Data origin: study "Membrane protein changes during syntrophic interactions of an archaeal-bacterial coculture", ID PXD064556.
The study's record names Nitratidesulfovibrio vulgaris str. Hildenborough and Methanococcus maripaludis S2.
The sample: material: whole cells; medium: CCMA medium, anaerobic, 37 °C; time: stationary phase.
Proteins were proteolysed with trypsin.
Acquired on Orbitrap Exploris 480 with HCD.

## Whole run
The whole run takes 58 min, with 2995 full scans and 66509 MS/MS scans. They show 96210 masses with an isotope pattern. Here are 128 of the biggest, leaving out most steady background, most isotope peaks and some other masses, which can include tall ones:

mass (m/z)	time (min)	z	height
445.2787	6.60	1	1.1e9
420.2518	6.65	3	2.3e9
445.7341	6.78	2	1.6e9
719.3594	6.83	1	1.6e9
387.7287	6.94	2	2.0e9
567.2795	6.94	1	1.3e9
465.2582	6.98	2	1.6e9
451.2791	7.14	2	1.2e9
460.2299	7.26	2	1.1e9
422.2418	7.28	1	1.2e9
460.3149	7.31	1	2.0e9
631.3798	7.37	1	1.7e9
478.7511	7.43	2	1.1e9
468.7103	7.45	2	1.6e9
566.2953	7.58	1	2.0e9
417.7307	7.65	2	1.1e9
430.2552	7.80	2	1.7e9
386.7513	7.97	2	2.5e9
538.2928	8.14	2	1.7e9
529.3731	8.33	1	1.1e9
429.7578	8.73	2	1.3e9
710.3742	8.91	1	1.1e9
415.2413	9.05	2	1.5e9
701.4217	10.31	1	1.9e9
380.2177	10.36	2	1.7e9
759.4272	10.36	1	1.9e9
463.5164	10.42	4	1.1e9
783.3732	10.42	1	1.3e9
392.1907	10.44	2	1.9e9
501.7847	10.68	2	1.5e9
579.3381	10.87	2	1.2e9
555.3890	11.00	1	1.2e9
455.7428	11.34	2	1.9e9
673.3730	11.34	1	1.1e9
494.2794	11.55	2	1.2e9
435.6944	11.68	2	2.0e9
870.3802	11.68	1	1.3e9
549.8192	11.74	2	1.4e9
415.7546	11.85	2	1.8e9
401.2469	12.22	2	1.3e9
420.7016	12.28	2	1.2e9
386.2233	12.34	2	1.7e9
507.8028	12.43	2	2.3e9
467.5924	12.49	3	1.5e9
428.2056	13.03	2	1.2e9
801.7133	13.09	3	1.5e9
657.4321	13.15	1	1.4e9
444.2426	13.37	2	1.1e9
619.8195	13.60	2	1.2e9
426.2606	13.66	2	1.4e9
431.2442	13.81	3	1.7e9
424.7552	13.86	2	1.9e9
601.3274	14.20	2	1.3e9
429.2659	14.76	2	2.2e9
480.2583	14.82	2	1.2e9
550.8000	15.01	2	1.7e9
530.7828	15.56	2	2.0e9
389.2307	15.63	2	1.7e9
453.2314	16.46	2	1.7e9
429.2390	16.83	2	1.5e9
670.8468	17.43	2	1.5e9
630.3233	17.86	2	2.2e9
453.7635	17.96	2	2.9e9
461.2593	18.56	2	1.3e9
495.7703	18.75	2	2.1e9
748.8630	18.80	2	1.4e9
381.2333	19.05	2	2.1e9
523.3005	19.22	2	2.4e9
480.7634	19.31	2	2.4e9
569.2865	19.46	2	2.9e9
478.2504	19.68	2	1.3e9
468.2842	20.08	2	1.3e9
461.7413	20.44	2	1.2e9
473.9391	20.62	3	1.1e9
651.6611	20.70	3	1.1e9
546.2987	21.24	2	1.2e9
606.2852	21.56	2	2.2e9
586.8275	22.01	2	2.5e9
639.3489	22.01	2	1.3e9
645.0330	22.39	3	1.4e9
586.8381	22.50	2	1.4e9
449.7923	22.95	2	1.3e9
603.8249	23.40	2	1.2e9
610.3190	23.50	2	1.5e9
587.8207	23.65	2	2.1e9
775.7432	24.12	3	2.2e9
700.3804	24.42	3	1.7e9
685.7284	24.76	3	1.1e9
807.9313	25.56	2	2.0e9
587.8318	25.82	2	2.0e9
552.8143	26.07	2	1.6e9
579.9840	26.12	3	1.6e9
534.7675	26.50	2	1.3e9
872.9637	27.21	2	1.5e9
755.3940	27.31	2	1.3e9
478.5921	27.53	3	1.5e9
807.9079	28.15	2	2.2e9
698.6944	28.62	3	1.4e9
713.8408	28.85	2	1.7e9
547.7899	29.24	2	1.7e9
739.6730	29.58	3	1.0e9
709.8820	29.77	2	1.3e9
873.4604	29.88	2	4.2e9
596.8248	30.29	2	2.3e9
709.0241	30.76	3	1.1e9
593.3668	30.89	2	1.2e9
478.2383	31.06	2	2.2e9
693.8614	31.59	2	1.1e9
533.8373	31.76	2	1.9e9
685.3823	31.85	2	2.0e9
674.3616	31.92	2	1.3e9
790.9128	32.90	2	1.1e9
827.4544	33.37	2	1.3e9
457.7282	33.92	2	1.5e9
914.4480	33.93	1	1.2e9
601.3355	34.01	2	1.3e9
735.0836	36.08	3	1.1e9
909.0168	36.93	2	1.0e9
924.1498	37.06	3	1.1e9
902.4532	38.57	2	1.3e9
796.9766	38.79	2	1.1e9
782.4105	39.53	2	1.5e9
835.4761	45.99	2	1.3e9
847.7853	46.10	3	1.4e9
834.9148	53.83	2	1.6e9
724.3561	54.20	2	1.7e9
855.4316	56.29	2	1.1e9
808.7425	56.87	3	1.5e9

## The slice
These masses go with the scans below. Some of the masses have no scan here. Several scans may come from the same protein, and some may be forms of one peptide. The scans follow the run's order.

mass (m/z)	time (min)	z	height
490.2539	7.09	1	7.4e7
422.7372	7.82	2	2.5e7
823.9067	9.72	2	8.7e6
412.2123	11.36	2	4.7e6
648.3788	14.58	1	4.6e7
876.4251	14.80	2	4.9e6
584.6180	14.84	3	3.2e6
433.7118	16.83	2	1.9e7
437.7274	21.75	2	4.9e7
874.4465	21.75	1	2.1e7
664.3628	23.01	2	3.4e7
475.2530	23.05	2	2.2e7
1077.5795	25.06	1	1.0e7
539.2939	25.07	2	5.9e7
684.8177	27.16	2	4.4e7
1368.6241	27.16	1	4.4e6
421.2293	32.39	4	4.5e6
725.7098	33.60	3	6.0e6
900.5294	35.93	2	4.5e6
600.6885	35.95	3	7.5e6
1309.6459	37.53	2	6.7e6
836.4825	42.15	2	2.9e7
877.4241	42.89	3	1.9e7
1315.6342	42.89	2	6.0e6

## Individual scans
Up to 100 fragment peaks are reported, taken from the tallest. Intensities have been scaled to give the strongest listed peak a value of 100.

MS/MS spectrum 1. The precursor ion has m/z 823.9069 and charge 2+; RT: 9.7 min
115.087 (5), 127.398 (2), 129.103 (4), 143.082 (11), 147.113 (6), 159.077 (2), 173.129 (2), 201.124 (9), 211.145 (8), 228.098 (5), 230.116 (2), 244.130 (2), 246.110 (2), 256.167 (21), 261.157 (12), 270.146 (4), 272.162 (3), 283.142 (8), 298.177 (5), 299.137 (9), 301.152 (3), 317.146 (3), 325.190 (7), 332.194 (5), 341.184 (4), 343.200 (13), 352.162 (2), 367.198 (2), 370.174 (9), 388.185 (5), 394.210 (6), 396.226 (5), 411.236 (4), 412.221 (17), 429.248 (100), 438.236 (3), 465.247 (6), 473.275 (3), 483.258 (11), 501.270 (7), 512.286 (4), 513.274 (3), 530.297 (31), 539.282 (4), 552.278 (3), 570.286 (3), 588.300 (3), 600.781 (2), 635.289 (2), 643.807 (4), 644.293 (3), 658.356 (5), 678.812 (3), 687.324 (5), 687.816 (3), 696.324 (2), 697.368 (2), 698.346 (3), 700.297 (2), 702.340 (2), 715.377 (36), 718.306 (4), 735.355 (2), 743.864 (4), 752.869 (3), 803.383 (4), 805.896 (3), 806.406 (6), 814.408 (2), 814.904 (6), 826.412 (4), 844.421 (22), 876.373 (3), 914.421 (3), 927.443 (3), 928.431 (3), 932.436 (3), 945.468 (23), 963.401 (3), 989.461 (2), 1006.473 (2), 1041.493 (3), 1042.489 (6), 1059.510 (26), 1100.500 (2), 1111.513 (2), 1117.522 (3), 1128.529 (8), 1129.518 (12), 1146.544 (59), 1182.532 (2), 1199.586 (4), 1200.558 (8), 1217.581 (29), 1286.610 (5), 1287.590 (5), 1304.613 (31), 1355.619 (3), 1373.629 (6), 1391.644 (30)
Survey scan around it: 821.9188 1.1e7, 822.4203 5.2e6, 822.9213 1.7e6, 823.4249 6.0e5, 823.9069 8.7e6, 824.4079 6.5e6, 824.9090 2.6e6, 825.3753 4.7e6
What it could be:
1. AALSSASNTEGQTPANK: very high, 99%
Protein: Formate acetyltransferase, putative (DVU_2272, Q729S7, Nitratidesulfovibrio vulgaris)
Explained peaks: 147.113 [y1], 261.157 [y2], 332.194 [y3], 429.248 [y4], 530.297 [y5], 658.356 [y6], 715.377 [y7], 844.421 [y8], 945.468 [y9], 1059.510 [y10], 1146.544 [y11], 1217.581 [y12], 1304.613 [y13], 1391.644 [y14], 696.324 [y14(2+)], 752.869 [y15(2+)], 143.082 [b2], 256.167 [b3], 343.200 [b4], 501.270 [b6], 588.300 [b7], 702.340 [b8], 932.436 [b10], 989.461 [b11], 1117.522 [b12], 129.103 [y1-H2O], 244.130 [y2-NH3], 411.236 [y4-H2O], 512.286 [y5-H2O], 513.274 [y5-NH3], 697.368 [y7-H2O], 698.346 [y7-NH3], 826.412 [y8-H2O], 1041.493 [y10-H2O], 1042.489 [y10-NH3], 1128.529 [y11-H2O], 1129.518 [y11-NH3], 600.781 [y12-NH3(2+)], 1286.610 [y13-H2O], 1287.590 [y13-NH3], 643.807 [y13-H2O(2+)], 644.293 [y13-NH3(2+)], 1373.629 [y14-H2O], 687.324 [y14-H2O(2+)], 687.816 [y14-NH3(2+)], 743.864 [y15-H2O(2+)], 325.190 [b4-H2O], 412.221 [b5-H2O], 483.258 [b6-H2O], 570.286 [b7-H2O], 914.421 [b10-H2O], 1100.500 [b12-NH3], 1200.558 [b13-H2O], 115.087 [a2], 473.275 [a6], 814.904 [p-H2O(2+)], 159.077 [int SA], 173.129 [int LS-CO], 201.124 [int LS], 228.098 [int SSA-H2O], 230.116 [int QT], 246.110 [int SSA], 270.146 [int TPA], 272.162 [int ALS], 283.142 [int PAN]

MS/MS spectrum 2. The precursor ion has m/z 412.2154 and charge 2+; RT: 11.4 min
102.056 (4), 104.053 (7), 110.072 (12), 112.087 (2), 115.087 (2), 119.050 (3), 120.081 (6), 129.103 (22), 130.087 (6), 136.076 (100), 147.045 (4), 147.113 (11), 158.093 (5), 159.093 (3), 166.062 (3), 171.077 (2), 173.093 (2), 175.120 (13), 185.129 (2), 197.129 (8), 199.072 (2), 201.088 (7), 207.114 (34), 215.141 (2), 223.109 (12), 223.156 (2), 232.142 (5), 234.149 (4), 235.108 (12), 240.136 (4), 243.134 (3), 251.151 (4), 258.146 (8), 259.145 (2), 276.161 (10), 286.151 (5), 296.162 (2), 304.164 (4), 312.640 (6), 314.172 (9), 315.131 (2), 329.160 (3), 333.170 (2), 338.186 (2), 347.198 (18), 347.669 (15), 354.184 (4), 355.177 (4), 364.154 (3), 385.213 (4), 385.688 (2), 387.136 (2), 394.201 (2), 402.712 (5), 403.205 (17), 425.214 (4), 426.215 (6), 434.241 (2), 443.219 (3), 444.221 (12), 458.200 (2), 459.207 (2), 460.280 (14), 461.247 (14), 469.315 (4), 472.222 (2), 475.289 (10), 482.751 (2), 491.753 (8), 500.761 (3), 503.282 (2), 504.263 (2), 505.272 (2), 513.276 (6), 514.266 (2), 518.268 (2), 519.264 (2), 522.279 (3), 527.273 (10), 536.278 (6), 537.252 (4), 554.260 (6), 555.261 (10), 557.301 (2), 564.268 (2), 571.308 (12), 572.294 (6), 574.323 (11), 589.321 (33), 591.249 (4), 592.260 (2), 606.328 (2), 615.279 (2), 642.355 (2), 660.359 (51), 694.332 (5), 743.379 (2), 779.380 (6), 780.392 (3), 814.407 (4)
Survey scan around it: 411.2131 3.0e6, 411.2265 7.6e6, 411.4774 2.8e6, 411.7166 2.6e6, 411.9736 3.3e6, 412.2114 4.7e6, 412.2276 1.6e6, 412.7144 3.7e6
What it could be:
1. YAELAEK: very high, 99%
Protein: Formate acetyltransferase, putative (DVU_2272, Q729S7, Nitratidesulfovibrio vulgaris)
Explained peaks: 147.113 [y1], 276.161 [y2], 347.198 [y3], 460.280 [y4], 589.321 [y5], 660.359 [y6], 235.108 [b2], 364.154 [b3], 129.103 [y1-H2O], 130.087 [y1-NH3], 258.146 [y2-H2O], 571.308 [y5-H2O], 572.294 [y5-NH3], 642.355 [y6-H2O], 207.114 [a2], 403.205 [p-H2O(2+)], 173.093 [int AE-CO], 185.129 [int LA], 201.088 [int AE], 215.141 [int EL-CO], 243.134 [int EL], 296.162 [int AEL-H2O], 314.172 [int AEL], 385.213 [int AELA], 443.219 [int ELAE], 102.056 [E immonium], 136.076 [Y immonium]

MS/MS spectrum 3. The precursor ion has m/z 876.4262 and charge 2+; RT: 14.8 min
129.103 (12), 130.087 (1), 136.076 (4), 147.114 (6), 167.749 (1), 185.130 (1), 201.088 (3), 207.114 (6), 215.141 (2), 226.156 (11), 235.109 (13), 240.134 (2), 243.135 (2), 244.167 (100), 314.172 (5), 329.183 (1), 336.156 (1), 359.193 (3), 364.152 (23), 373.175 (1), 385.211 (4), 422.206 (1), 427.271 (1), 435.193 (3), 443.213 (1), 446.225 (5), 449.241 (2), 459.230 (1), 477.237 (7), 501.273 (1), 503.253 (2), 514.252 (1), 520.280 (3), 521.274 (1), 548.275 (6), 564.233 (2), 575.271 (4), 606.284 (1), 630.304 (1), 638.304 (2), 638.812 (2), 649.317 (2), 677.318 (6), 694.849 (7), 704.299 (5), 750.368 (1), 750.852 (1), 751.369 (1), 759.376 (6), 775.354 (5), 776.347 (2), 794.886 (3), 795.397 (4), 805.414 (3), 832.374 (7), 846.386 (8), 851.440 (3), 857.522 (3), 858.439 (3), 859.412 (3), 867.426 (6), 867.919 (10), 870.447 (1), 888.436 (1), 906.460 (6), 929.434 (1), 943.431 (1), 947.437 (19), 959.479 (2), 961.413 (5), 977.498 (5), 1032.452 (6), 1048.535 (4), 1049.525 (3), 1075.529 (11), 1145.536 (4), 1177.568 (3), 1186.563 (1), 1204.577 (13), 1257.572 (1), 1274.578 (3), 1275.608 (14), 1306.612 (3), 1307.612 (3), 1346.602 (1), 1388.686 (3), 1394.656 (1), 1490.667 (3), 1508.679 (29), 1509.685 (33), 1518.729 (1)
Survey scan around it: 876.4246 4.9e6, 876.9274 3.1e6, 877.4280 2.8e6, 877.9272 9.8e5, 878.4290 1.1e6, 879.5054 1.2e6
Against scan 2, the neutral mass is about 928.42 Da heavier. Recurring here: that scan's b2, b3 and y1. Moved by the same mass: that scan's y2 to 1204.577 (y11 here), y3 to 1275.608 (y12 here), y4 to 1388.686 (y13 here).
What it could be:
1. YAELAEKTAAEESDPK: very high, 99%
Protein: Formate acetyltransferase, putative (DVU_2272, Q729S7, Nitratidesulfovibrio vulgaris)
Explained peaks: 147.114 [y1], 244.167 [y2], 359.193 [y3], 446.225 [y4], 575.271 [y5], 775.354 [y7], 846.386 [y8], 947.437 [y9], 1075.529 [y10], 1204.577 [y11], 1275.608 [y12], 638.304 [y12(2+)], 1388.686 [y13], 694.849 [y13(2+)], 759.376 [y14(2+)], 794.886 [y15(2+)], 235.109 [b2], 364.152 [b3], 477.237 [b4], 548.275 [b5], 677.318 [b6], 805.414 [b7], 906.460 [b8], 977.498 [b9], 1048.535 [b10], 1177.568 [b11], 1306.612 [b12], 1508.679 [b14], 129.103 [y1-H2O], 130.087 [y1-NH3], 226.156 [y2-H2O], 929.434 [y9-H2O], 1186.563 [y11-H2O], 750.368 [y14-H2O(2+)], 750.852 [y14-NH3(2+)], 459.230 [b4-H2O], 959.479 [b9-H2O], 1490.667 [b14-H2O], 207.114 [a2], 336.156 [a3], 449.241 [a4], 520.280 [a5], 649.317 [a6], 867.426 [p-H2O(2+)], 867.919 [p-NH3(2+)], 185.130 [int LA], 201.088 [int AE], 215.141 [int EL-CO], 243.135 [int EL], 314.172 [int AEL], 329.183 [int AEK], 373.175 [int TAAE], 385.211 [int AELA], 443.213 [int ELAE], 136.076 [Y immonium], 1307.612 [b12 isotope], 1509.685 [b14 isotope]

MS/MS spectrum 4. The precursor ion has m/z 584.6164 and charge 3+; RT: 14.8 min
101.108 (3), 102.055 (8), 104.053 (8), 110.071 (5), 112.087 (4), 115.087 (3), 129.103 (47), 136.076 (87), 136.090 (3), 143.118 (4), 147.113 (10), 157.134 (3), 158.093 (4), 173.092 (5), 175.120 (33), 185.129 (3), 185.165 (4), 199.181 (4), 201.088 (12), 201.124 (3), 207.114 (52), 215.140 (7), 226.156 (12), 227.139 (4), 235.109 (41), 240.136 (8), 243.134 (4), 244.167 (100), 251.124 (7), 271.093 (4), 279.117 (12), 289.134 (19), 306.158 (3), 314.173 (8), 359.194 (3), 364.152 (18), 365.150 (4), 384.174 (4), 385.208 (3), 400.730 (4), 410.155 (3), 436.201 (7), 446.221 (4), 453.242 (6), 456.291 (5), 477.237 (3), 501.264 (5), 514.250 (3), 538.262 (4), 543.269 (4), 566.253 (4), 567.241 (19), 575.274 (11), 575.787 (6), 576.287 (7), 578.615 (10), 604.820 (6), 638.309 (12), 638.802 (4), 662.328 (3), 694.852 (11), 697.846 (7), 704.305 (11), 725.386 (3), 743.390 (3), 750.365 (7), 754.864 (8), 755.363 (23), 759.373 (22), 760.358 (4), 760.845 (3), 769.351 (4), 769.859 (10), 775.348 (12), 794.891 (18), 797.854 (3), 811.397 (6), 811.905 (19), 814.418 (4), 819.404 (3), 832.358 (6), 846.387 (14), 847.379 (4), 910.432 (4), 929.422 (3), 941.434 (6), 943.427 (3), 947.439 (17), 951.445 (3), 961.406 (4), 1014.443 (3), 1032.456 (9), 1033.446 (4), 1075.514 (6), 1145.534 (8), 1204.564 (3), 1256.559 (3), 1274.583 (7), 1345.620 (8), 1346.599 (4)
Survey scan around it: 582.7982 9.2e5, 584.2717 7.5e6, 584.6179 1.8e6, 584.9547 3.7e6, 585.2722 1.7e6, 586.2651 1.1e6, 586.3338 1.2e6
The same neutral mass as scan 3, in a different charge state and at about the same time. Recurring here: that scan's y7, y8, y9, y11, y12(2+), y13(2+), y14(2+) and y15(2+).
What it could be:
1. YAELAEKTAAEESDPK: very high, 99%
Protein: Formate acetyltransferase, putative (DVU_2272, Q729S7, Nitratidesulfovibrio vulgaris)
Explained peaks: 147.113 [y1], 244.167 [y2], 359.194 [y3], 446.221 [y4], 575.274 [y5], 704.305 [y6], 775.348 [y7], 846.387 [y8], 947.439 [y9], 1204.564 [y11], 638.309 [y12(2+)], 694.852 [y13(2+)], 759.373 [y14(2+)], 794.891 [y15(2+)], 235.109 [b2], 364.152 [b3], 477.237 [b4], 129.103 [y1-H2O], 226.156 [y2-H2O], 227.139 [y2-NH3], 929.422 [y9-H2O], 750.365 [y14-H2O(2+)], 207.114 [a2], 578.615 [p-H2O(3+)], 157.134 [int LA-CO], 173.092 [int TA], 185.129 [int LA], 201.088 [int AE], 215.140 [int EL-CO], 243.134 [int EL], 314.173 [int AEL], 385.208 [int AELA], 101.108 [K immonium], 102.055 [E immonium], 136.076 [Y immonium]

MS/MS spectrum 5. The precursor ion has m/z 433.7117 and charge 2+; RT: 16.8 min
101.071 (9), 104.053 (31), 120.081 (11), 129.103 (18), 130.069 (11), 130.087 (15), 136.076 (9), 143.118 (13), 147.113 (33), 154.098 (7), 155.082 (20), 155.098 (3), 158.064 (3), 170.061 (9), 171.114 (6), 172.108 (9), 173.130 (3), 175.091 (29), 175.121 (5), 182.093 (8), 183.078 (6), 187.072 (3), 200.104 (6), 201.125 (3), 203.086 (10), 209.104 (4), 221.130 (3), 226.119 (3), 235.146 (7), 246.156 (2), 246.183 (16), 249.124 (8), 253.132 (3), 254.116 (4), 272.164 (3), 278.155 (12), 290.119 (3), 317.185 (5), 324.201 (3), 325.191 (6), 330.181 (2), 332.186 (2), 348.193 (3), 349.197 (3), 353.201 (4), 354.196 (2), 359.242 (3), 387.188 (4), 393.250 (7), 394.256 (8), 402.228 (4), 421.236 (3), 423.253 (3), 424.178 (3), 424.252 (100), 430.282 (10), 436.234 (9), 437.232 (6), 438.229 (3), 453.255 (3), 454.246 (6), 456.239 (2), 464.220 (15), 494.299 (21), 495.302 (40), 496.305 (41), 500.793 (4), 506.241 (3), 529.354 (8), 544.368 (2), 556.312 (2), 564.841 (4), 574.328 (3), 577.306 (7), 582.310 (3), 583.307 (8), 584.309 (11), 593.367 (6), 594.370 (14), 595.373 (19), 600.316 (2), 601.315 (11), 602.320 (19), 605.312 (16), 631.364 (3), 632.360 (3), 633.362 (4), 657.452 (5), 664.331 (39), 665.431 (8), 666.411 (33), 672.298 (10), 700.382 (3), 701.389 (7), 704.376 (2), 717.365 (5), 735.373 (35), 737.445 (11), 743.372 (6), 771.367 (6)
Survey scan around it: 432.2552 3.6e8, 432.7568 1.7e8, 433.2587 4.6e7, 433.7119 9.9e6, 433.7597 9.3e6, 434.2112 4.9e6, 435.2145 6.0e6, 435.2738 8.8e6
What it could be:
1. MASLGEMK: very high, 99%
Protein: Formate acetyltransferase, putative (DVU_2272, Q729S7, Nitratidesulfovibrio vulgaris)
Explained peaks: 147.113 [y1], 278.155 [y2], 464.220 [y4], 577.306 [y5], 664.331 [y6], 735.373 [y7], 203.086 [b2], 290.119 [b3], 129.103 [y1-H2O], 130.087 [y1-NH3], 717.365 [y7-H2O], 175.091 [a2], 272.164 [int ASL], 387.188 [int SLGE], 104.053 [M immonium]

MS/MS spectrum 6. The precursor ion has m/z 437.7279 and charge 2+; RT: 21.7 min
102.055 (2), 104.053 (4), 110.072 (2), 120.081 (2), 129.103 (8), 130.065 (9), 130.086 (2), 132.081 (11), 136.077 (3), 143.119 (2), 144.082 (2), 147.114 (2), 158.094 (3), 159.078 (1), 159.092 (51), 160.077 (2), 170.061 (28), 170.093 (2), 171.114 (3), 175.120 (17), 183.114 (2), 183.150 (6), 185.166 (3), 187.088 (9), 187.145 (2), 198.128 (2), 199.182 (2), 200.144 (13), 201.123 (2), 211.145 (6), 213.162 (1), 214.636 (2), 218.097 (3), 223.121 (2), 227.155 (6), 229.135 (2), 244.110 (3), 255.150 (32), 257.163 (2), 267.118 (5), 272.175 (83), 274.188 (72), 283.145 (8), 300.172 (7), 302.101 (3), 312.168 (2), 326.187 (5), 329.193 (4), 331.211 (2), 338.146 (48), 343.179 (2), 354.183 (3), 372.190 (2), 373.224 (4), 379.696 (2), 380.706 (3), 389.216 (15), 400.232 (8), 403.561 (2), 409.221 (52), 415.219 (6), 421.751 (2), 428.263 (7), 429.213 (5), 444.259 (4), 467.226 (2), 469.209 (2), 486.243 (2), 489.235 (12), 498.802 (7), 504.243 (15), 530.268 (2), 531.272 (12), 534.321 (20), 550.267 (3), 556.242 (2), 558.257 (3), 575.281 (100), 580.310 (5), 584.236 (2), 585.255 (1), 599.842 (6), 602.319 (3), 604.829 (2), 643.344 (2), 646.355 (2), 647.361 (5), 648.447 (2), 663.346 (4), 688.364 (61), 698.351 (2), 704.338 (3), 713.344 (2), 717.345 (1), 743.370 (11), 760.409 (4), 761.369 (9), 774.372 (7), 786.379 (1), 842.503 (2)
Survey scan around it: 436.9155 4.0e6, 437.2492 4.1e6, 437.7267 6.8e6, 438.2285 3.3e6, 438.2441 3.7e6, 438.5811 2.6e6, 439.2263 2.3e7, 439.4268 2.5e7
What it could be:
1. WLADDVR: very high, 99%
Protein: Formate acetyltransferase, putative (DVU_2272, Q729S7, Nitratidesulfovibrio vulgaris)
Explained peaks: 175.120 [y1], 274.188 [y2], 389.216 [y3], 504.243 [y4], 575.281 [y5], 688.364 [y6], 300.172 [b2], 158.094 [y1-NH3], 257.163 [y2-NH3], 372.190 [y3-NH3], 244.110 [y4-NH3(2+)], 558.257 [y5-NH3], 272.175 [a2], 429.213 [p-NH3(2+)], 302.101 [int ADD], 159.092 [W immonium]

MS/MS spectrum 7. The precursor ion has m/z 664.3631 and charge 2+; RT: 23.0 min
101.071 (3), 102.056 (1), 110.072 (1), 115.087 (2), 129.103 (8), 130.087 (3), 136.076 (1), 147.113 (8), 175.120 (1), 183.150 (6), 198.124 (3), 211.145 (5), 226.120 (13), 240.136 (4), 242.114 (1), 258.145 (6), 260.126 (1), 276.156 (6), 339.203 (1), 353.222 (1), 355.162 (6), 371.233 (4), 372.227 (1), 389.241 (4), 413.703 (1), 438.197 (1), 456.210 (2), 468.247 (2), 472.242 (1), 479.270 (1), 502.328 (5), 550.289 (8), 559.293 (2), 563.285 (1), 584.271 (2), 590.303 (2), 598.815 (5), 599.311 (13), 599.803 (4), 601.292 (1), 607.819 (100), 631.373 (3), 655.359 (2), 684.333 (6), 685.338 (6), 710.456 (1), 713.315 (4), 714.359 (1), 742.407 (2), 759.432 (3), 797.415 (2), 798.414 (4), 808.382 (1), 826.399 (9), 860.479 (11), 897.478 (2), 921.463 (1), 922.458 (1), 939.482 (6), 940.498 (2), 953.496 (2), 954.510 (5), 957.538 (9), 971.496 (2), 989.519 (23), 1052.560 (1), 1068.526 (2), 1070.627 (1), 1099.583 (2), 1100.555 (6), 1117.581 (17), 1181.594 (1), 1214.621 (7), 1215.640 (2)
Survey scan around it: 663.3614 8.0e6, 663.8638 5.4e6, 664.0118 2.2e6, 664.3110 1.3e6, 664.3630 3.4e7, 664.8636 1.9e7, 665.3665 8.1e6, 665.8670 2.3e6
What it could be:
1. IPQETQELLEK: very high, 99%
Protein: Formate acetyltransferase, putative (DVU_2272, Q729S7, Nitratidesulfovibrio vulgaris)
Explained peaks: 147.113 [y1], 276.156 [y2], 389.241 [y3], 502.328 [y4], 631.373 [y5], 759.432 [y6], 860.479 [y7], 989.519 [y8], 1117.581 [y9], 559.293 [y9(2+)], 1214.621 [y10], 607.819 [y10(2+)], 211.145 [b2], 339.203 [b3], 468.247 [b4], 826.399 [b7], 939.482 [b8], 1052.560 [b9], 129.103 [y1-H2O], 130.087 [y1-NH3], 258.145 [y2-H2O], 371.233 [y3-H2O], 742.407 [y6-NH3], 1100.555 [y9-NH3], 550.289 [y9-H2O(2+)], 598.815 [y10-H2O(2+)], 599.311 [y10-NH3(2+)], 808.382 [b7-H2O], 921.463 [b8-H2O], 922.458 [b8-NH3], 183.150 [a2], 655.359 [p-H2O(2+)], 198.124 [int PQ-CO], 226.120 [int PQ], 355.162 [int PQE], 456.210 [int PQET], 472.242 [int TQEL], 584.271 [int PQETQ], 713.315 [int PQETQE], 101.071 [Q immonium], 102.056 [E immonium]

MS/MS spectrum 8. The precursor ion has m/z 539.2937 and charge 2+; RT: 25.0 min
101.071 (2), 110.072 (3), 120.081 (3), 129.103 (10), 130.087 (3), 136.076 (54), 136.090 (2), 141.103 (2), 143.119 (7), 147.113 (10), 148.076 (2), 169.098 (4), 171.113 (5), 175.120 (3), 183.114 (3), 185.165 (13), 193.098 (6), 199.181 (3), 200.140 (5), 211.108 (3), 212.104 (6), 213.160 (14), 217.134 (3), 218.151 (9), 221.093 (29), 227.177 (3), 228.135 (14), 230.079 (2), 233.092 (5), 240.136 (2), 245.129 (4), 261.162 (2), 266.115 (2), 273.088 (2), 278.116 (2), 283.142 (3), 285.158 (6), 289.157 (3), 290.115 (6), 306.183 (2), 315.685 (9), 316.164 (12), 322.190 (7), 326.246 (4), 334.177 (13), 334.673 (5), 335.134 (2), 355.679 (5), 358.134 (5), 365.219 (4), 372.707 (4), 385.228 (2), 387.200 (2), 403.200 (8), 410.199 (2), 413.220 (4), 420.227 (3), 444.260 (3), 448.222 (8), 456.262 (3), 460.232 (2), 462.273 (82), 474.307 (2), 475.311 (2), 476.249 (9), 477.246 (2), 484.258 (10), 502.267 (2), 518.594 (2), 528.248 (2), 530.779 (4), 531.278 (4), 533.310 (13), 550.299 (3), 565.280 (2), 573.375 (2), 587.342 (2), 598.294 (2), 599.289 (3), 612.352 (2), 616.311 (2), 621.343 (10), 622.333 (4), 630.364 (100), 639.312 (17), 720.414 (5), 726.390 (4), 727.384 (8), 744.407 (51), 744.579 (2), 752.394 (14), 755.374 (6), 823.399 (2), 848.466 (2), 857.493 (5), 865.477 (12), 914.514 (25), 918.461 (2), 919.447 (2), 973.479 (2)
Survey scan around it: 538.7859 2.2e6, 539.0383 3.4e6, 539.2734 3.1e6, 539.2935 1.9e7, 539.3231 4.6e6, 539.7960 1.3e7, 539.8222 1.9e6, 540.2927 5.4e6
What it could be:
1. YGINPAPFAK: very high, 99%
Protein: Formate acetyltransferase, putative (DVU_2272, Q729S7, Nitratidesulfovibrio vulgaris)
Explained peaks: 147.113 [y1], 218.151 [y2], 365.219 [y3], 462.273 [y4], 533.310 [y5], 630.364 [y6], 315.685 [y6(2+)], 744.407 [y7], 372.707 [y7(2+)], 857.493 [y8], 914.514 [y9], 221.093 [b2], 334.177 [b3], 448.222 [b4], 616.311 [b6], 129.103 [y1-H2O], 130.087 [y1-NH3], 200.140 [y2-H2O], 444.260 [y4-H2O], 727.384 [y7-NH3], 316.164 [b3-H2O], 528.248 [b5-NH3], 599.289 [b6-NH3], 193.098 [a2], 306.183 [a3], 420.227 [a4], 530.779 [p-NH3(2+)], 141.103 [int PA-CO], 143.119 [int GI-CO], 169.098 [int PA], 171.113 [int GI], 212.104 [int NP], 217.134 [int PF-CO], 228.135 [int IN], 245.129 [int PF], 283.142 [int NPA], 285.158 [int GIN], 413.220 [int PAPF], 484.258 [int PAPFA], 120.081 [F immonium], 136.076 [Y immonium], 531.278 [p-NH3(2+) isotope]
Probable co-eluting peptide: VLILYGGGSAK, 2+, precursor 539.32. Ions: 213.160 [b2], 326.246 [b3], 476.249 [y6], 639.312 [y7], 752.394 [y8], 865.477 [y9]

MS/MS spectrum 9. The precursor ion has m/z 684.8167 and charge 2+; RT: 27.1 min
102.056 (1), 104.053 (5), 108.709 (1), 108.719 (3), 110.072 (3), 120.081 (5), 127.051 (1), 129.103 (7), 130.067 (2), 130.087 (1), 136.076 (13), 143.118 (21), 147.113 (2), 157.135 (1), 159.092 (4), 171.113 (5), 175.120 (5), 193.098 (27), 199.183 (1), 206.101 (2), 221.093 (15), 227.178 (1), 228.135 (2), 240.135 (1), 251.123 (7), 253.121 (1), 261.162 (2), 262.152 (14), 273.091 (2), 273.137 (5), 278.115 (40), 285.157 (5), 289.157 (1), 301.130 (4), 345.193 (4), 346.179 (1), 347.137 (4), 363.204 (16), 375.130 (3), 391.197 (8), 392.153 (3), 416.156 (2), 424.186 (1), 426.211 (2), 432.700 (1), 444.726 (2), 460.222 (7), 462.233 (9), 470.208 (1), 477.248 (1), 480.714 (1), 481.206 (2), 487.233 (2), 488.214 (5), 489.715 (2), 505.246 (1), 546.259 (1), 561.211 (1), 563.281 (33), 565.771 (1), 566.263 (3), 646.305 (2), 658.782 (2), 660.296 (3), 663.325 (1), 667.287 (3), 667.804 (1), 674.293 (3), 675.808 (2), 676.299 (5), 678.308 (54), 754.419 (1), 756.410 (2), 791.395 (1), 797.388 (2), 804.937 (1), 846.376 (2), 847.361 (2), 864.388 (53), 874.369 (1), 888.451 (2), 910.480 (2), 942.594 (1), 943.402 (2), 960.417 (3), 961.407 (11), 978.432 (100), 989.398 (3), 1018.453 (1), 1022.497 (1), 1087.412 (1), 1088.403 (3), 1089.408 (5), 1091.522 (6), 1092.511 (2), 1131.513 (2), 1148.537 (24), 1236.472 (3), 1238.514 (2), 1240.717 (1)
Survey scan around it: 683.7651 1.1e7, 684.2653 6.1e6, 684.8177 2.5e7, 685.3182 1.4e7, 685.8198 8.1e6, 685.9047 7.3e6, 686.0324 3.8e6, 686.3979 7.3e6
What it could be:
1. GYGINWDTAESR: very high, 99%
Protein: Formate acetyltransferase, putative (DVU_2272, Q729S7, Nitratidesulfovibrio vulgaris)
Explained peaks: 175.120 [y1], 262.152 [y2], 462.233 [y4], 563.281 [y5], 678.308 [y6], 864.388 [y7], 432.700 [y7(2+)], 489.715 [y8(2+)], 1091.522 [y9], 546.259 [y9(2+)], 1148.537 [y10], 221.093 [b2], 278.115 [b3], 391.197 [b4], 505.246 [b5], 978.432 [b9], 660.296 [y6-H2O], 846.376 [y7-H2O], 847.361 [y7-NH3], 424.186 [y7-NH3(2+)], 480.714 [y8-H2O(2+)], 481.206 [y8-NH3(2+)], 1131.513 [y10-NH3], 565.771 [y10-H2O(2+)], 566.263 [y10-NH3(2+)], 487.233 [b5-H2O], 488.214 [b5-NH3], 674.293 [b6-NH3], 960.417 [b9-H2O], 961.407 [b9-NH3], 193.098 [a2], 363.204 [a4], 477.248 [a5], 675.808 [p-H2O(2+)], 676.299 [p-NH3(2+)], 143.118 [int GI-CO], 171.113 [int GI], 228.135 [int IN], 273.137 [int NW-CO], 285.157 [int GIN], 301.130 [int NW], 416.156 [int NWD], 102.056 [E immonium], 136.076 [Y immonium], 159.092 [W immonium]

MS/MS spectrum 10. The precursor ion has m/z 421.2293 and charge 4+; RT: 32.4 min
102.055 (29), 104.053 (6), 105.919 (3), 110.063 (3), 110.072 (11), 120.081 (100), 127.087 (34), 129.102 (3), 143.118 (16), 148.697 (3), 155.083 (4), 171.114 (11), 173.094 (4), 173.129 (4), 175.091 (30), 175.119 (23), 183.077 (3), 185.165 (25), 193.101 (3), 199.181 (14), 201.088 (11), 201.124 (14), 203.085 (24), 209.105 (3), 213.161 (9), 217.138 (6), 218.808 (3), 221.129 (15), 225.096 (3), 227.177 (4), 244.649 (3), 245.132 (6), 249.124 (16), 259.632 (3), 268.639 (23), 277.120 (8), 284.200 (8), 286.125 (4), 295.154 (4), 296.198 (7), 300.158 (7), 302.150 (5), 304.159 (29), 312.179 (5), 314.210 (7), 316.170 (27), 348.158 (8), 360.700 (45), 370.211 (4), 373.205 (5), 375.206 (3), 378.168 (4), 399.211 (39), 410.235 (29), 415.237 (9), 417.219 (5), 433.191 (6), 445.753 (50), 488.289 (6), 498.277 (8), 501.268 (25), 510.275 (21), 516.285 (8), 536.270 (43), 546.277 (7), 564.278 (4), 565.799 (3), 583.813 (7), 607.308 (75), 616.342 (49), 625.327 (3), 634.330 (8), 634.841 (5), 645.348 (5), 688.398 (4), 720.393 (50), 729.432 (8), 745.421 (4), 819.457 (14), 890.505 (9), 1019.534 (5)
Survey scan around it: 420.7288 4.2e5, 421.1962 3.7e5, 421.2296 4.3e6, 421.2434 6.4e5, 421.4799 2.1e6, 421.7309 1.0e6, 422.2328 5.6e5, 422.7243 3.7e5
What it could be:
1. AMLVTFEAVIAHSHR: very high, 99%
Protein: Formate acetyltransferase, putative (DVU_2272, Q729S7, Nitratidesulfovibrio vulgaris)
Explained peaks: 175.119 [y1], 312.179 [y2], 399.211 [y3], 536.270 [y4], 268.639 [y4(2+)], 607.308 [y5], 304.159 [y5(2+)], 720.393 [y6], 360.700 [y6(2+)], 819.457 [y7], 410.235 [y7(2+)], 890.505 [y8], 445.753 [y8(2+)], 1019.534 [y9], 510.275 [y9(2+)], 583.813 [y10(2+)], 634.330 [y11(2+)], 203.085 [b2], 316.170 [b3], 415.237 [b4], 516.285 [b5], 295.154 [y2-NH3], 259.632 [y4-H2O(2+)], 501.268 [y9-H2O(2+)], 625.327 [y11-H2O(2+)], 498.277 [b5-H2O], 645.348 [b6-H2O], 175.091 [a2], 488.289 [a5], 143.118 [int AV-CO], 171.114 [int AV], 173.094 [int EA-CO], 173.129 [int VT-CO], 183.077 [int EA-H2O], 185.165 [int LV-CO], 201.088 [int EA], 201.124 [int VT], 209.105 [int AH], 213.161 [int LV], 217.138 [int ML-CO], 221.129 [int TF-CO], 245.132 [int ML], 249.124 [int TF], 277.120 [int FE], 284.200 [int AVI], 296.198 [int LVT-H2O], 300.158 [int EAV], 314.210 [int LVT], 348.158 [int FEA], 378.168 [int TFE], 102.055 [E immonium], 104.053 [M immonium], 110.072 [H immonium], 120.081 [F immonium]

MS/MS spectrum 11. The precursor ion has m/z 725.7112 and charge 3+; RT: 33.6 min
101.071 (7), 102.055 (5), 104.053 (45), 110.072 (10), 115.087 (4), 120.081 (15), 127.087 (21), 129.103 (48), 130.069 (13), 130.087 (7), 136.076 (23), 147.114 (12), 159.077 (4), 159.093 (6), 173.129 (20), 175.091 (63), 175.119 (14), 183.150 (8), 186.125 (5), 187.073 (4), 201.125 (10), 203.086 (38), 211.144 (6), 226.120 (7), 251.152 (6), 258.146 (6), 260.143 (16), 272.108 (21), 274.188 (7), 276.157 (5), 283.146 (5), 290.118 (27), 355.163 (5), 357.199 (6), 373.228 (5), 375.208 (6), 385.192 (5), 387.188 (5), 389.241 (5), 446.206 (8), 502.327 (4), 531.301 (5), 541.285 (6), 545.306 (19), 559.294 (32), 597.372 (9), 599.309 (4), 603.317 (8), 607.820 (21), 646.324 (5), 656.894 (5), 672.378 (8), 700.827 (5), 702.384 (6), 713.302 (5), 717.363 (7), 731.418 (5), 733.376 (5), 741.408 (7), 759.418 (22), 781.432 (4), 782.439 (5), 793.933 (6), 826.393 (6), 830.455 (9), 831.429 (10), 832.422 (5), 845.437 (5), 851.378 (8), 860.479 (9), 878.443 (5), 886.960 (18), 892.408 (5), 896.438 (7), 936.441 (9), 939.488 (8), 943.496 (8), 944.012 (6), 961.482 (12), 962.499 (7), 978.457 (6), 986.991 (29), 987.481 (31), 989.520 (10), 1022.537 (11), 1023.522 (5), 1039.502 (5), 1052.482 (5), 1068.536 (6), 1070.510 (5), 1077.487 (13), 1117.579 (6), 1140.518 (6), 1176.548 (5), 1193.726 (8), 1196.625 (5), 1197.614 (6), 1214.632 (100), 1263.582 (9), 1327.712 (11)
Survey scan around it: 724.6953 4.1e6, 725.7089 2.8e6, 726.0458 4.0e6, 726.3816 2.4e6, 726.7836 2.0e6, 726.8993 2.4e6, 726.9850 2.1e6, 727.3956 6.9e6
Compared with scan 7, the neutral mass is about 847.40 Da heavier. The peaks in common include that scan's y3, y4, y7, y8, y9, y9(2+), y10 and y10(2+).
What it could be:
1. MASLGEMKIPQETQELLEK: very high, 99%
Protein: Formate acetyltransferase, putative (DVU_2272, Q729S7, Nitratidesulfovibrio vulgaris)
Explained peaks: 147.114 [y1], 276.157 [y2], 389.241 [y3], 502.327 [y4], 860.479 [y7], 989.520 [y8], 1117.579 [y9], 559.294 [y9(2+)], 1214.632 [y10], 607.820 [y10(2+)], 1327.712 [y11], 793.933 [y13(2+)], 886.960 [y15(2+)], 943.496 [y16(2+)], 1022.537 [y18(2+)], 203.086 [b2], 290.118 [b3], 961.482 [b9], 129.103 [y1-H2O], 130.087 [y1-NH3], 258.146 [y2-H2O], 130.069 [y2-NH3(2+)], 1196.625 [y10-H2O], 1197.614 [y10-NH3], 599.309 [y10-NH3(2+)], 878.443 [y15-NH3(2+)], 272.108 [b3-H2O], 385.192 [b4-H2O], 175.091 [a2], 159.077 [int AS], 173.129 [int SL-CO], 183.150 [int IP-CO], 187.073 [int GE], 201.125 [int SL], 211.144 [int IP], 226.120 [int PQ], 260.143 [int MK], 355.163 [int PQE], 373.228 [int MKI], 387.188 [int SLGE], 446.206 [int GEMK], 101.071 [Q immonium], 102.055 [E immonium], 104.053 [M immonium]

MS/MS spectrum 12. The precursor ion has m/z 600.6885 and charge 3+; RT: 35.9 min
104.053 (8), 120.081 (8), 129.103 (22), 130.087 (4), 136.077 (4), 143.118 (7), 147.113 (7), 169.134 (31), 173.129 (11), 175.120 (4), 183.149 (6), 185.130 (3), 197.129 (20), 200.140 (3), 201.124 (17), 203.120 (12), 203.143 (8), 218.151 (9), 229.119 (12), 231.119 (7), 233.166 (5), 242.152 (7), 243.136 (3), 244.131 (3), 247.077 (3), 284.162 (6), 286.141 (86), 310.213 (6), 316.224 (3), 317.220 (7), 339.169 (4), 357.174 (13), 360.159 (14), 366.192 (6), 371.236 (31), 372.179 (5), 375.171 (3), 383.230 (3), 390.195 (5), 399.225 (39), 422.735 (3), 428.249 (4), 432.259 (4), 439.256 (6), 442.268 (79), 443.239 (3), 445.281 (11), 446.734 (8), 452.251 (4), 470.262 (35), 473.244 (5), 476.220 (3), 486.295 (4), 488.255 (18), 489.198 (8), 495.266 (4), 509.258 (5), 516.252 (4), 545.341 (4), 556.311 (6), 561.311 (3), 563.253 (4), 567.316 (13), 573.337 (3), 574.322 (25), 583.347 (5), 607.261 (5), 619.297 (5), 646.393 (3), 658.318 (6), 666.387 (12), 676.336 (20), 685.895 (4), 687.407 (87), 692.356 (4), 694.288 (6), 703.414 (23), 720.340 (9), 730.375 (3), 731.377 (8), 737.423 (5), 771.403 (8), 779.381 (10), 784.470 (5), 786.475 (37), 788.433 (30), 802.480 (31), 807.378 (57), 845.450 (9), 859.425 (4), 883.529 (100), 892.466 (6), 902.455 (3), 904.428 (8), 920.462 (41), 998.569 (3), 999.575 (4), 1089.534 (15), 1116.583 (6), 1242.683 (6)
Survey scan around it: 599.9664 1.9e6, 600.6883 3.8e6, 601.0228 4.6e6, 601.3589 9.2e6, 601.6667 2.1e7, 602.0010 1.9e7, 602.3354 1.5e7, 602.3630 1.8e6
What it could be:
1. KIFLDGNPIVGTLTGVR: high, 90%
Protein: Formate acetyltransferase, putative (DVU_2272, Q729S7, Nitratidesulfovibrio vulgaris)
Explained peaks: 175.120 [y1], 432.259 [y4], 545.341 [y5], 646.393 [y6], 703.414 [y7], 802.480 [y8], 788.433 [b7], 998.569 [b9], 784.470 [y8-H2O], 583.347 [y12-H2O(2+)], 771.403 [b7-NH3], 120.081 [F immonium], 999.575 [b9 isotope]
Probable co-eluting peptide: ISTMKDMLPVLEQVAK, 3+, precursor 601.67. Ions: 147.113 [y1], 201.124 [b2], 218.151 [y2], 317.220 [y3], 445.281 [y4], 561.311 [b5], 574.322 [y5], 676.336 [b6], 687.407 [y6], 786.475 [y7], 807.378 [b7], 883.529 [y8], 920.462 [b8], 1116.583 [b10], 1242.683 [y11]

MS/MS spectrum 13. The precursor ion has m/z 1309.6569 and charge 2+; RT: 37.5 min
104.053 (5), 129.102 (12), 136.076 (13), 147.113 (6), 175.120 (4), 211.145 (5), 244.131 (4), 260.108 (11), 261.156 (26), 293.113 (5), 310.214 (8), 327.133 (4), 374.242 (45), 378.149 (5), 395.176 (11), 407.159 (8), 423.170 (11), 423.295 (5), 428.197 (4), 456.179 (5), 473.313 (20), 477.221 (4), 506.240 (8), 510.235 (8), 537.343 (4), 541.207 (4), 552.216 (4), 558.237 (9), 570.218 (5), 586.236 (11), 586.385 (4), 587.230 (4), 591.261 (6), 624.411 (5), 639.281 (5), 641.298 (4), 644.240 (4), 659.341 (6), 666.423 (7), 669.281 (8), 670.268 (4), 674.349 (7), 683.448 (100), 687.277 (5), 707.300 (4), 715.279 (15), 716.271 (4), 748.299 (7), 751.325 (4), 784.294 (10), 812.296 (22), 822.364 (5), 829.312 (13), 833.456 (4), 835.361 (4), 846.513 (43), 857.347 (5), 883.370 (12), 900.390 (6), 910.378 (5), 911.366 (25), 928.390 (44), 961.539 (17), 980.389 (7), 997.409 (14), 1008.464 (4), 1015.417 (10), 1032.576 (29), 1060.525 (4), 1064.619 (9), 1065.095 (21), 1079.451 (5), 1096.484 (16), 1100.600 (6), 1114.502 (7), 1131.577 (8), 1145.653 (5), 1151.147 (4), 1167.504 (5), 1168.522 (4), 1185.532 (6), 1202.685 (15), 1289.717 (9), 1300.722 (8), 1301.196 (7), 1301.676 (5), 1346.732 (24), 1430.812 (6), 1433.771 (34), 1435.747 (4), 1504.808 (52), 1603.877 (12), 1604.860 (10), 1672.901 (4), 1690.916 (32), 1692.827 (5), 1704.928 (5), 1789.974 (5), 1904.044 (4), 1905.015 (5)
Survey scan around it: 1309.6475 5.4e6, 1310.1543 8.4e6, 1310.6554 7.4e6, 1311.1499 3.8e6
What it could be:
1. AGMYYENVSVASGSGIADYPLVLNK: very high, 99%
Protein: Formate acetyltransferase, putative (DVU_2272, Q729S7, Nitratidesulfovibrio vulgaris)
Explained peaks: 147.113 [y1], 261.156 [y2], 374.242 [y3], 473.313 [y4], 683.448 [y6], 846.513 [y7], 961.539 [y8], 1032.576 [y9], 1145.653 [y10], 1202.685 [y11], 1289.717 [y12], 1346.732 [y13], 1433.771 [y14], 1504.808 [y15], 1603.877 [y16], 1690.916 [y17], 1789.974 [y18], 260.108 [b3], 423.170 [b4], 586.236 [b5], 715.279 [b6], 928.390 [b8], 1015.417 [b9], 1114.502 [b10], 1185.532 [b11], 129.102 [y1-H2O], 244.131 [y2-NH3], 666.423 [y6-NH3], 1672.901 [y17-H2O], 812.296 [b7-NH3], 910.378 [b8-H2O], 911.366 [b8-NH3], 997.409 [b9-H2O], 1096.484 [b10-H2O], 395.176 [a4], 558.237 [a5], 211.145 [int PL], 293.113 [int YE], 310.214 [int PLV], 327.133 [int YY], 407.159 [int YEN], 456.179 [int YYE], 537.343 [int PLVLN], 104.053 [M immonium], 136.076 [Y immonium]

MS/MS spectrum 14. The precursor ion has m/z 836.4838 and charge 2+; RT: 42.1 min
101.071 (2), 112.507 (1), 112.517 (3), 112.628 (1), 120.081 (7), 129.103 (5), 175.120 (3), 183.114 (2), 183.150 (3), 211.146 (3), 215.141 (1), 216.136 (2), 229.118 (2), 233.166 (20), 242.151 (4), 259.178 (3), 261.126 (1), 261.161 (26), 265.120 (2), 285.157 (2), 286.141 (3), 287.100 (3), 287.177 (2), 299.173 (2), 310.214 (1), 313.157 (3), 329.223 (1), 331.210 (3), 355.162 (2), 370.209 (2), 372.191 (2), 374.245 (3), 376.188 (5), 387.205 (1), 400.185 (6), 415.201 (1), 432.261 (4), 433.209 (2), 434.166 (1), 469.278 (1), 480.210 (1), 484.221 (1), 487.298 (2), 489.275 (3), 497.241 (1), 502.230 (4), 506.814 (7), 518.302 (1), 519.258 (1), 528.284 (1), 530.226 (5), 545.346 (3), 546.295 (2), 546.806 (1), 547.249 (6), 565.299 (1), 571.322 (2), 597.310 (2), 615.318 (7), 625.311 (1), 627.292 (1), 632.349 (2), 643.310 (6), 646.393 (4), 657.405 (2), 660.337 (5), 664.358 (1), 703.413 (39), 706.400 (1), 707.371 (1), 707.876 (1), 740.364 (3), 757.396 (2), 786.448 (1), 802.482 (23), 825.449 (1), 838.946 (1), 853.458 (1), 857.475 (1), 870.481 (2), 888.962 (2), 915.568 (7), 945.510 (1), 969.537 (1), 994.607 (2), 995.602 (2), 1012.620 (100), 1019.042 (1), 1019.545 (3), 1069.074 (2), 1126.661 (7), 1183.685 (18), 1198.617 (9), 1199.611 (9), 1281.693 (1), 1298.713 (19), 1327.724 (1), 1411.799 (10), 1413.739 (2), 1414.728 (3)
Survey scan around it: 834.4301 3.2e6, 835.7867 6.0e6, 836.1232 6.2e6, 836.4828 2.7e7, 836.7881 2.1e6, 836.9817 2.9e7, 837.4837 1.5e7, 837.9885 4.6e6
Against scan 12, this peptide measures about 128.09 Da lighter. The peaks in common include that scan's y1, y4, y5, y6, y7 and y8. Moved by the same mass: that scan's b7 to 660.337 (b6 here), b9 to 870.481 (b8 here).
What it could be:
1. IFLDGNPIVGTLTGVR: very high, 99%
Protein: Formate acetyltransferase, putative (DVU_2272, Q729S7, Nitratidesulfovibrio vulgaris)
Explained peaks: 175.120 [y1], 331.210 [y3], 432.261 [y4], 545.346 [y5], 646.393 [y6], 703.413 [y7], 802.482 [y8], 915.568 [y9], 1012.620 [y10], 506.814 [y10(2+)], 1126.661 [y11], 1183.685 [y12], 1298.713 [y13], 1411.799 [y14], 706.400 [y14(2+)], 261.161 [b2], 374.245 [b3], 489.275 [b4], 546.295 [b5], 660.337 [b6], 757.396 [b7], 870.481 [b8], 969.537 [b9], 994.607 [y10-H2O], 995.602 [y10-NH3], 1281.693 [y13-NH3], 528.284 [b5-H2O], 643.310 [b6-NH3], 740.364 [b7-NH3], 853.458 [b8-NH3], 233.166 [a2], 518.302 [a5], 183.150 [int PI-CO], 211.146 [int PI], 215.141 [int TL], 229.118 [int LD], 286.141 [int LDG], 287.100 [int DGN], 310.214 [int PIV], 376.188 [int FLD], 400.185 [int LDGN], 433.209 [int FLDG], 120.081 [F immonium]
Probable co-eluting peptide: AGLQVFLTYVSKPDEAEAVAAGIR, 3+, precursor 835.79. Ions: 242.151 [b3], 370.209 [b4], 469.278 [b5], 487.298 [y5], 657.405 [y7], 786.448 [y8], 1198.617 [y12], 1413.739 [y14]

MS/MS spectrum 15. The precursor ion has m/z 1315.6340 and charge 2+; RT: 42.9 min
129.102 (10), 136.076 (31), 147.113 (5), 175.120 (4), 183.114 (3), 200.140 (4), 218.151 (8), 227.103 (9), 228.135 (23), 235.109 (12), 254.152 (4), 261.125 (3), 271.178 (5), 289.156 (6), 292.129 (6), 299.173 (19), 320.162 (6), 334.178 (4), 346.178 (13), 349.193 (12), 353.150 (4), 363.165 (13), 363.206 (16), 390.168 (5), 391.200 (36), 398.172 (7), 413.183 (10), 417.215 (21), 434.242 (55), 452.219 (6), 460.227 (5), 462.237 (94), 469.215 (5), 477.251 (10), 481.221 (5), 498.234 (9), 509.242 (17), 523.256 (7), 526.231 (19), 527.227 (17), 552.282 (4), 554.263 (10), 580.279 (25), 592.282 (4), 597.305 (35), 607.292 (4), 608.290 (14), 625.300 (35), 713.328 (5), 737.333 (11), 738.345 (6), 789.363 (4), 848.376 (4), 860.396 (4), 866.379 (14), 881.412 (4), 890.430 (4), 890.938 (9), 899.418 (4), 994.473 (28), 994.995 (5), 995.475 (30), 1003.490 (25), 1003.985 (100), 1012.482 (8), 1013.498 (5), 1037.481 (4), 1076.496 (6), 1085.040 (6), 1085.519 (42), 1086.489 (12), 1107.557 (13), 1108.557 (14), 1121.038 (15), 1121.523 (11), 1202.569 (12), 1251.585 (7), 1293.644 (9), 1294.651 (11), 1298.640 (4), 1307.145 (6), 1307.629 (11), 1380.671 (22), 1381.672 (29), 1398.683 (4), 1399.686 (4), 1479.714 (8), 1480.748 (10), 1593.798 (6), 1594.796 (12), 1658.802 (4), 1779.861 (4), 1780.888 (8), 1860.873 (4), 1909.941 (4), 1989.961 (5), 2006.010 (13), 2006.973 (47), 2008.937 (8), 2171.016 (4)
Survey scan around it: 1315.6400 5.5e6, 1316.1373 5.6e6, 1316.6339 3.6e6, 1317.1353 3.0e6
What it could be:
1. AGVYAYPEWNVSWIKEEMQMAK: very high, 99%
Protein: Formate acetyltransferase, putative (DVU_2272, Q729S7, Nitratidesulfovibrio vulgaris)
Explained peaks: 147.113 [y1], 218.151 [y2], 349.193 [y3], 477.251 [y4], 608.290 [y5], 737.333 [y6], 866.379 [y7], 994.473 [y8], 1107.557 [y9], 1293.644 [y10], 1380.671 [y11], 1593.798 [y13], 1779.861 [y14], 890.430 [y14(2+)], 1003.490 [y16(2+)], 228.135 [b3], 391.200 [b4], 462.237 [b5], 625.300 [b6], 1037.481 [b9], 129.102 [y1-H2O], 460.227 [y4-NH3], 848.376 [y7-H2O], 1076.496 [y17-NH3(2+)], 607.292 [b6-H2O], 200.140 [a3], 363.206 [a4], 434.242 [a5], 597.305 [a6], 320.162 [int GVY], 334.178 [int VYA], 390.168 [int YPE], 398.172 [int YAY], 413.183 [int PEW], 527.227 [int PEWN], 713.328 [int PEWNVS], 136.076 [Y immonium], 995.475 [y8 isotope], 1108.557 [y9 isotope], 1294.651 [y10 isotope], 1381.672 [y11 isotope]

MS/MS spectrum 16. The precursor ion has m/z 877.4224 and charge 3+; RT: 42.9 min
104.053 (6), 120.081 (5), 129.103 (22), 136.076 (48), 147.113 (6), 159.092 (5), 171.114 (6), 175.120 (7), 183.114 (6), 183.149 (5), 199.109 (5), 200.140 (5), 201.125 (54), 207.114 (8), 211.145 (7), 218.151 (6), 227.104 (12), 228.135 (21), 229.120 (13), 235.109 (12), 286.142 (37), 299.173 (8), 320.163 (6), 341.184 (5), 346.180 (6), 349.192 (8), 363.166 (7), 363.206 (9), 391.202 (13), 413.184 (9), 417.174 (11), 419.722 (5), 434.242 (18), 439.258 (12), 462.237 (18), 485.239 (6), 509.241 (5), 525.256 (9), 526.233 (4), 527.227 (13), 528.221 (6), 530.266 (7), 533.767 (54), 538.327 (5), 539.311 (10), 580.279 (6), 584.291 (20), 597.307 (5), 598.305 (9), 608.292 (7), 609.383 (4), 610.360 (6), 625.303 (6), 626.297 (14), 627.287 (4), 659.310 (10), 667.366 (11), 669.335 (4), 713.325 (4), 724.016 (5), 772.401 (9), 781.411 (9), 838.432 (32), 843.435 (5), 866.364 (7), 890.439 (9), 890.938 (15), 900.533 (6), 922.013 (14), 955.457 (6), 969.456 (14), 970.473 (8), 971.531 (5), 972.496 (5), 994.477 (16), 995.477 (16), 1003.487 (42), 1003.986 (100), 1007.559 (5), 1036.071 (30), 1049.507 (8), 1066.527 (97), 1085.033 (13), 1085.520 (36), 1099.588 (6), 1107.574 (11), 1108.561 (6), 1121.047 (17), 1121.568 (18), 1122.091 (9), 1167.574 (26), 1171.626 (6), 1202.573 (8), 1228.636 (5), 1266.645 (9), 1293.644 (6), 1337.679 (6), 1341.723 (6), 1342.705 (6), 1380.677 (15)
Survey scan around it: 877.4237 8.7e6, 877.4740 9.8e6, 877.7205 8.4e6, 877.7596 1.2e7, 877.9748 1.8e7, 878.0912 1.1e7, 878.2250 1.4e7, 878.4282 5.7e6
Same neutral mass as scan 15, at another charge and at about the same time. Recurring here: scan 15's y3, y5, y8, y9, y10, y11, y14(2+) and y16(2+).
What it could be:
1. AGVYAYPEWNVSWIKEEMQMAK: very high, 99%
Protein: Formate acetyltransferase, putative (DVU_2272, Q729S7, Nitratidesulfovibrio vulgaris)
Explained peaks: 147.113 [y1], 218.151 [y2], 349.192 [y3], 608.292 [y5], 994.477 [y8], 1107.574 [y9], 1293.644 [y10], 1380.677 [y11], 890.439 [y14(2+)], 1003.487 [y16(2+)], 228.135 [b3], 391.202 [b4], 462.237 [b5], 625.303 [b6], 129.103 [y1-H2O], 201.125 [y2-NH3], 200.140 [a3], 363.206 [a4], 434.242 [a5], 597.307 [a6], 320.163 [int GVY], 413.184 [int PEW], 527.227 [int PEWN], 626.297 [int PEWNV], 104.053 [M immonium], 136.076 [Y immonium], 159.092 [W immonium], 890.938 [y14(2+) isotope], 995.477 [y8 isotope], 1003.986 [y16(2+) isotope]
Probable co-eluting peptide: DIGMLELAEKAGIKYPLIDVAVTPMGNGAGHAVR, 4+, precursor 877.47. Ions: 175.120 [y1], 229.120 [b2], 286.142 [b3], 530.266 [b5], 539.311 [y5], 659.310 [b6], 667.366 [y7], 772.401 [b7], 781.411 [y8], 838.432 [y9], 843.435 [b8], 1066.527 [y11], 1167.574 [y12], 1228.636 [b12], 1266.645 [y13], 1337.679 [y14], 1341.723 [b13]

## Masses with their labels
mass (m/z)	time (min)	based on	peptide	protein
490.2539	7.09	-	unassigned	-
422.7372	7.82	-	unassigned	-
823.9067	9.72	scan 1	AALSSASNTEGQTPANK	Formate acetyltransferase, putative (Q729S7)
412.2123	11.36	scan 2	YAELAEK	Formate acetyltransferase, putative (Q729S7)
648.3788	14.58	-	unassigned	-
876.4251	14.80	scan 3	YAELAEKTAAEESDPK	Formate acetyltransferase, putative (Q729S7)
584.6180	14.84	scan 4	YAELAEKTAAEESDPK	Formate acetyltransferase, putative (Q729S7)
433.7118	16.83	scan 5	MASLGEMK	Formate acetyltransferase, putative (Q729S7)
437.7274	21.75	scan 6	WLADDVR	Formate acetyltransferase, putative (Q729S7)
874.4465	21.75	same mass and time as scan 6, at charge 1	WLADDVR	Formate acetyltransferase, putative (Q729S7)
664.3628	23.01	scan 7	IPQETQELLEK	Formate acetyltransferase, putative (Q729S7)
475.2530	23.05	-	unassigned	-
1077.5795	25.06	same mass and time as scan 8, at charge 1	YGINPAPFAK	Formate acetyltransferase, putative (Q729S7)
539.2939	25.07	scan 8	YGINPAPFAK	Formate acetyltransferase, putative (Q729S7)
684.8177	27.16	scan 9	GYGINWDTAESR	Formate acetyltransferase, putative (Q729S7)
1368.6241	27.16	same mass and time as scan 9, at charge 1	GYGINWDTAESR	Formate acetyltransferase, putative (Q729S7)
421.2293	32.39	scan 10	AMLVTFEAVIAHSHR	Formate acetyltransferase, putative (Q729S7)
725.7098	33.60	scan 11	MASLGEMKIPQETQELLEK	Formate acetyltransferase, putative (Q729S7)
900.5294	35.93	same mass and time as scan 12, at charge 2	KIFLDGNPIVGTLTGVR	Formate acetyltransferase, putative (Q729S7)
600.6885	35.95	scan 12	KIFLDGNPIVGTLTGVR	Formate acetyltransferase, putative (Q729S7)
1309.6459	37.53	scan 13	AGMYYENVSVASGSGIADYPLVLNK	Formate acetyltransferase, putative (Q729S7)
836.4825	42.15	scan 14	IFLDGNPIVGTLTGVR	Formate acetyltransferase, putative (Q729S7)
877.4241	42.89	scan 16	AGVYAYPEWNVSWIKEEMQMAK	Formate acetyltransferase, putative (Q729S7)
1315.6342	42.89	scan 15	AGVYAYPEWNVSWIKEEMQMAK	Formate acetyltransferase, putative (Q729S7)

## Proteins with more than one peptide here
- Scans 1, 2, 3, 4, 5, 6, 7, 8, 9, 10, 11, 12, 13, 14, 15 and 16: 14 peptides of Formate acetyltransferase, putative (DVU_2272, Q729S7, Nitratidesulfovibrio vulgaris). These scans cover residues 2-30, 81-138, 160-194, 198-204 and 225-255 of its 817 residues.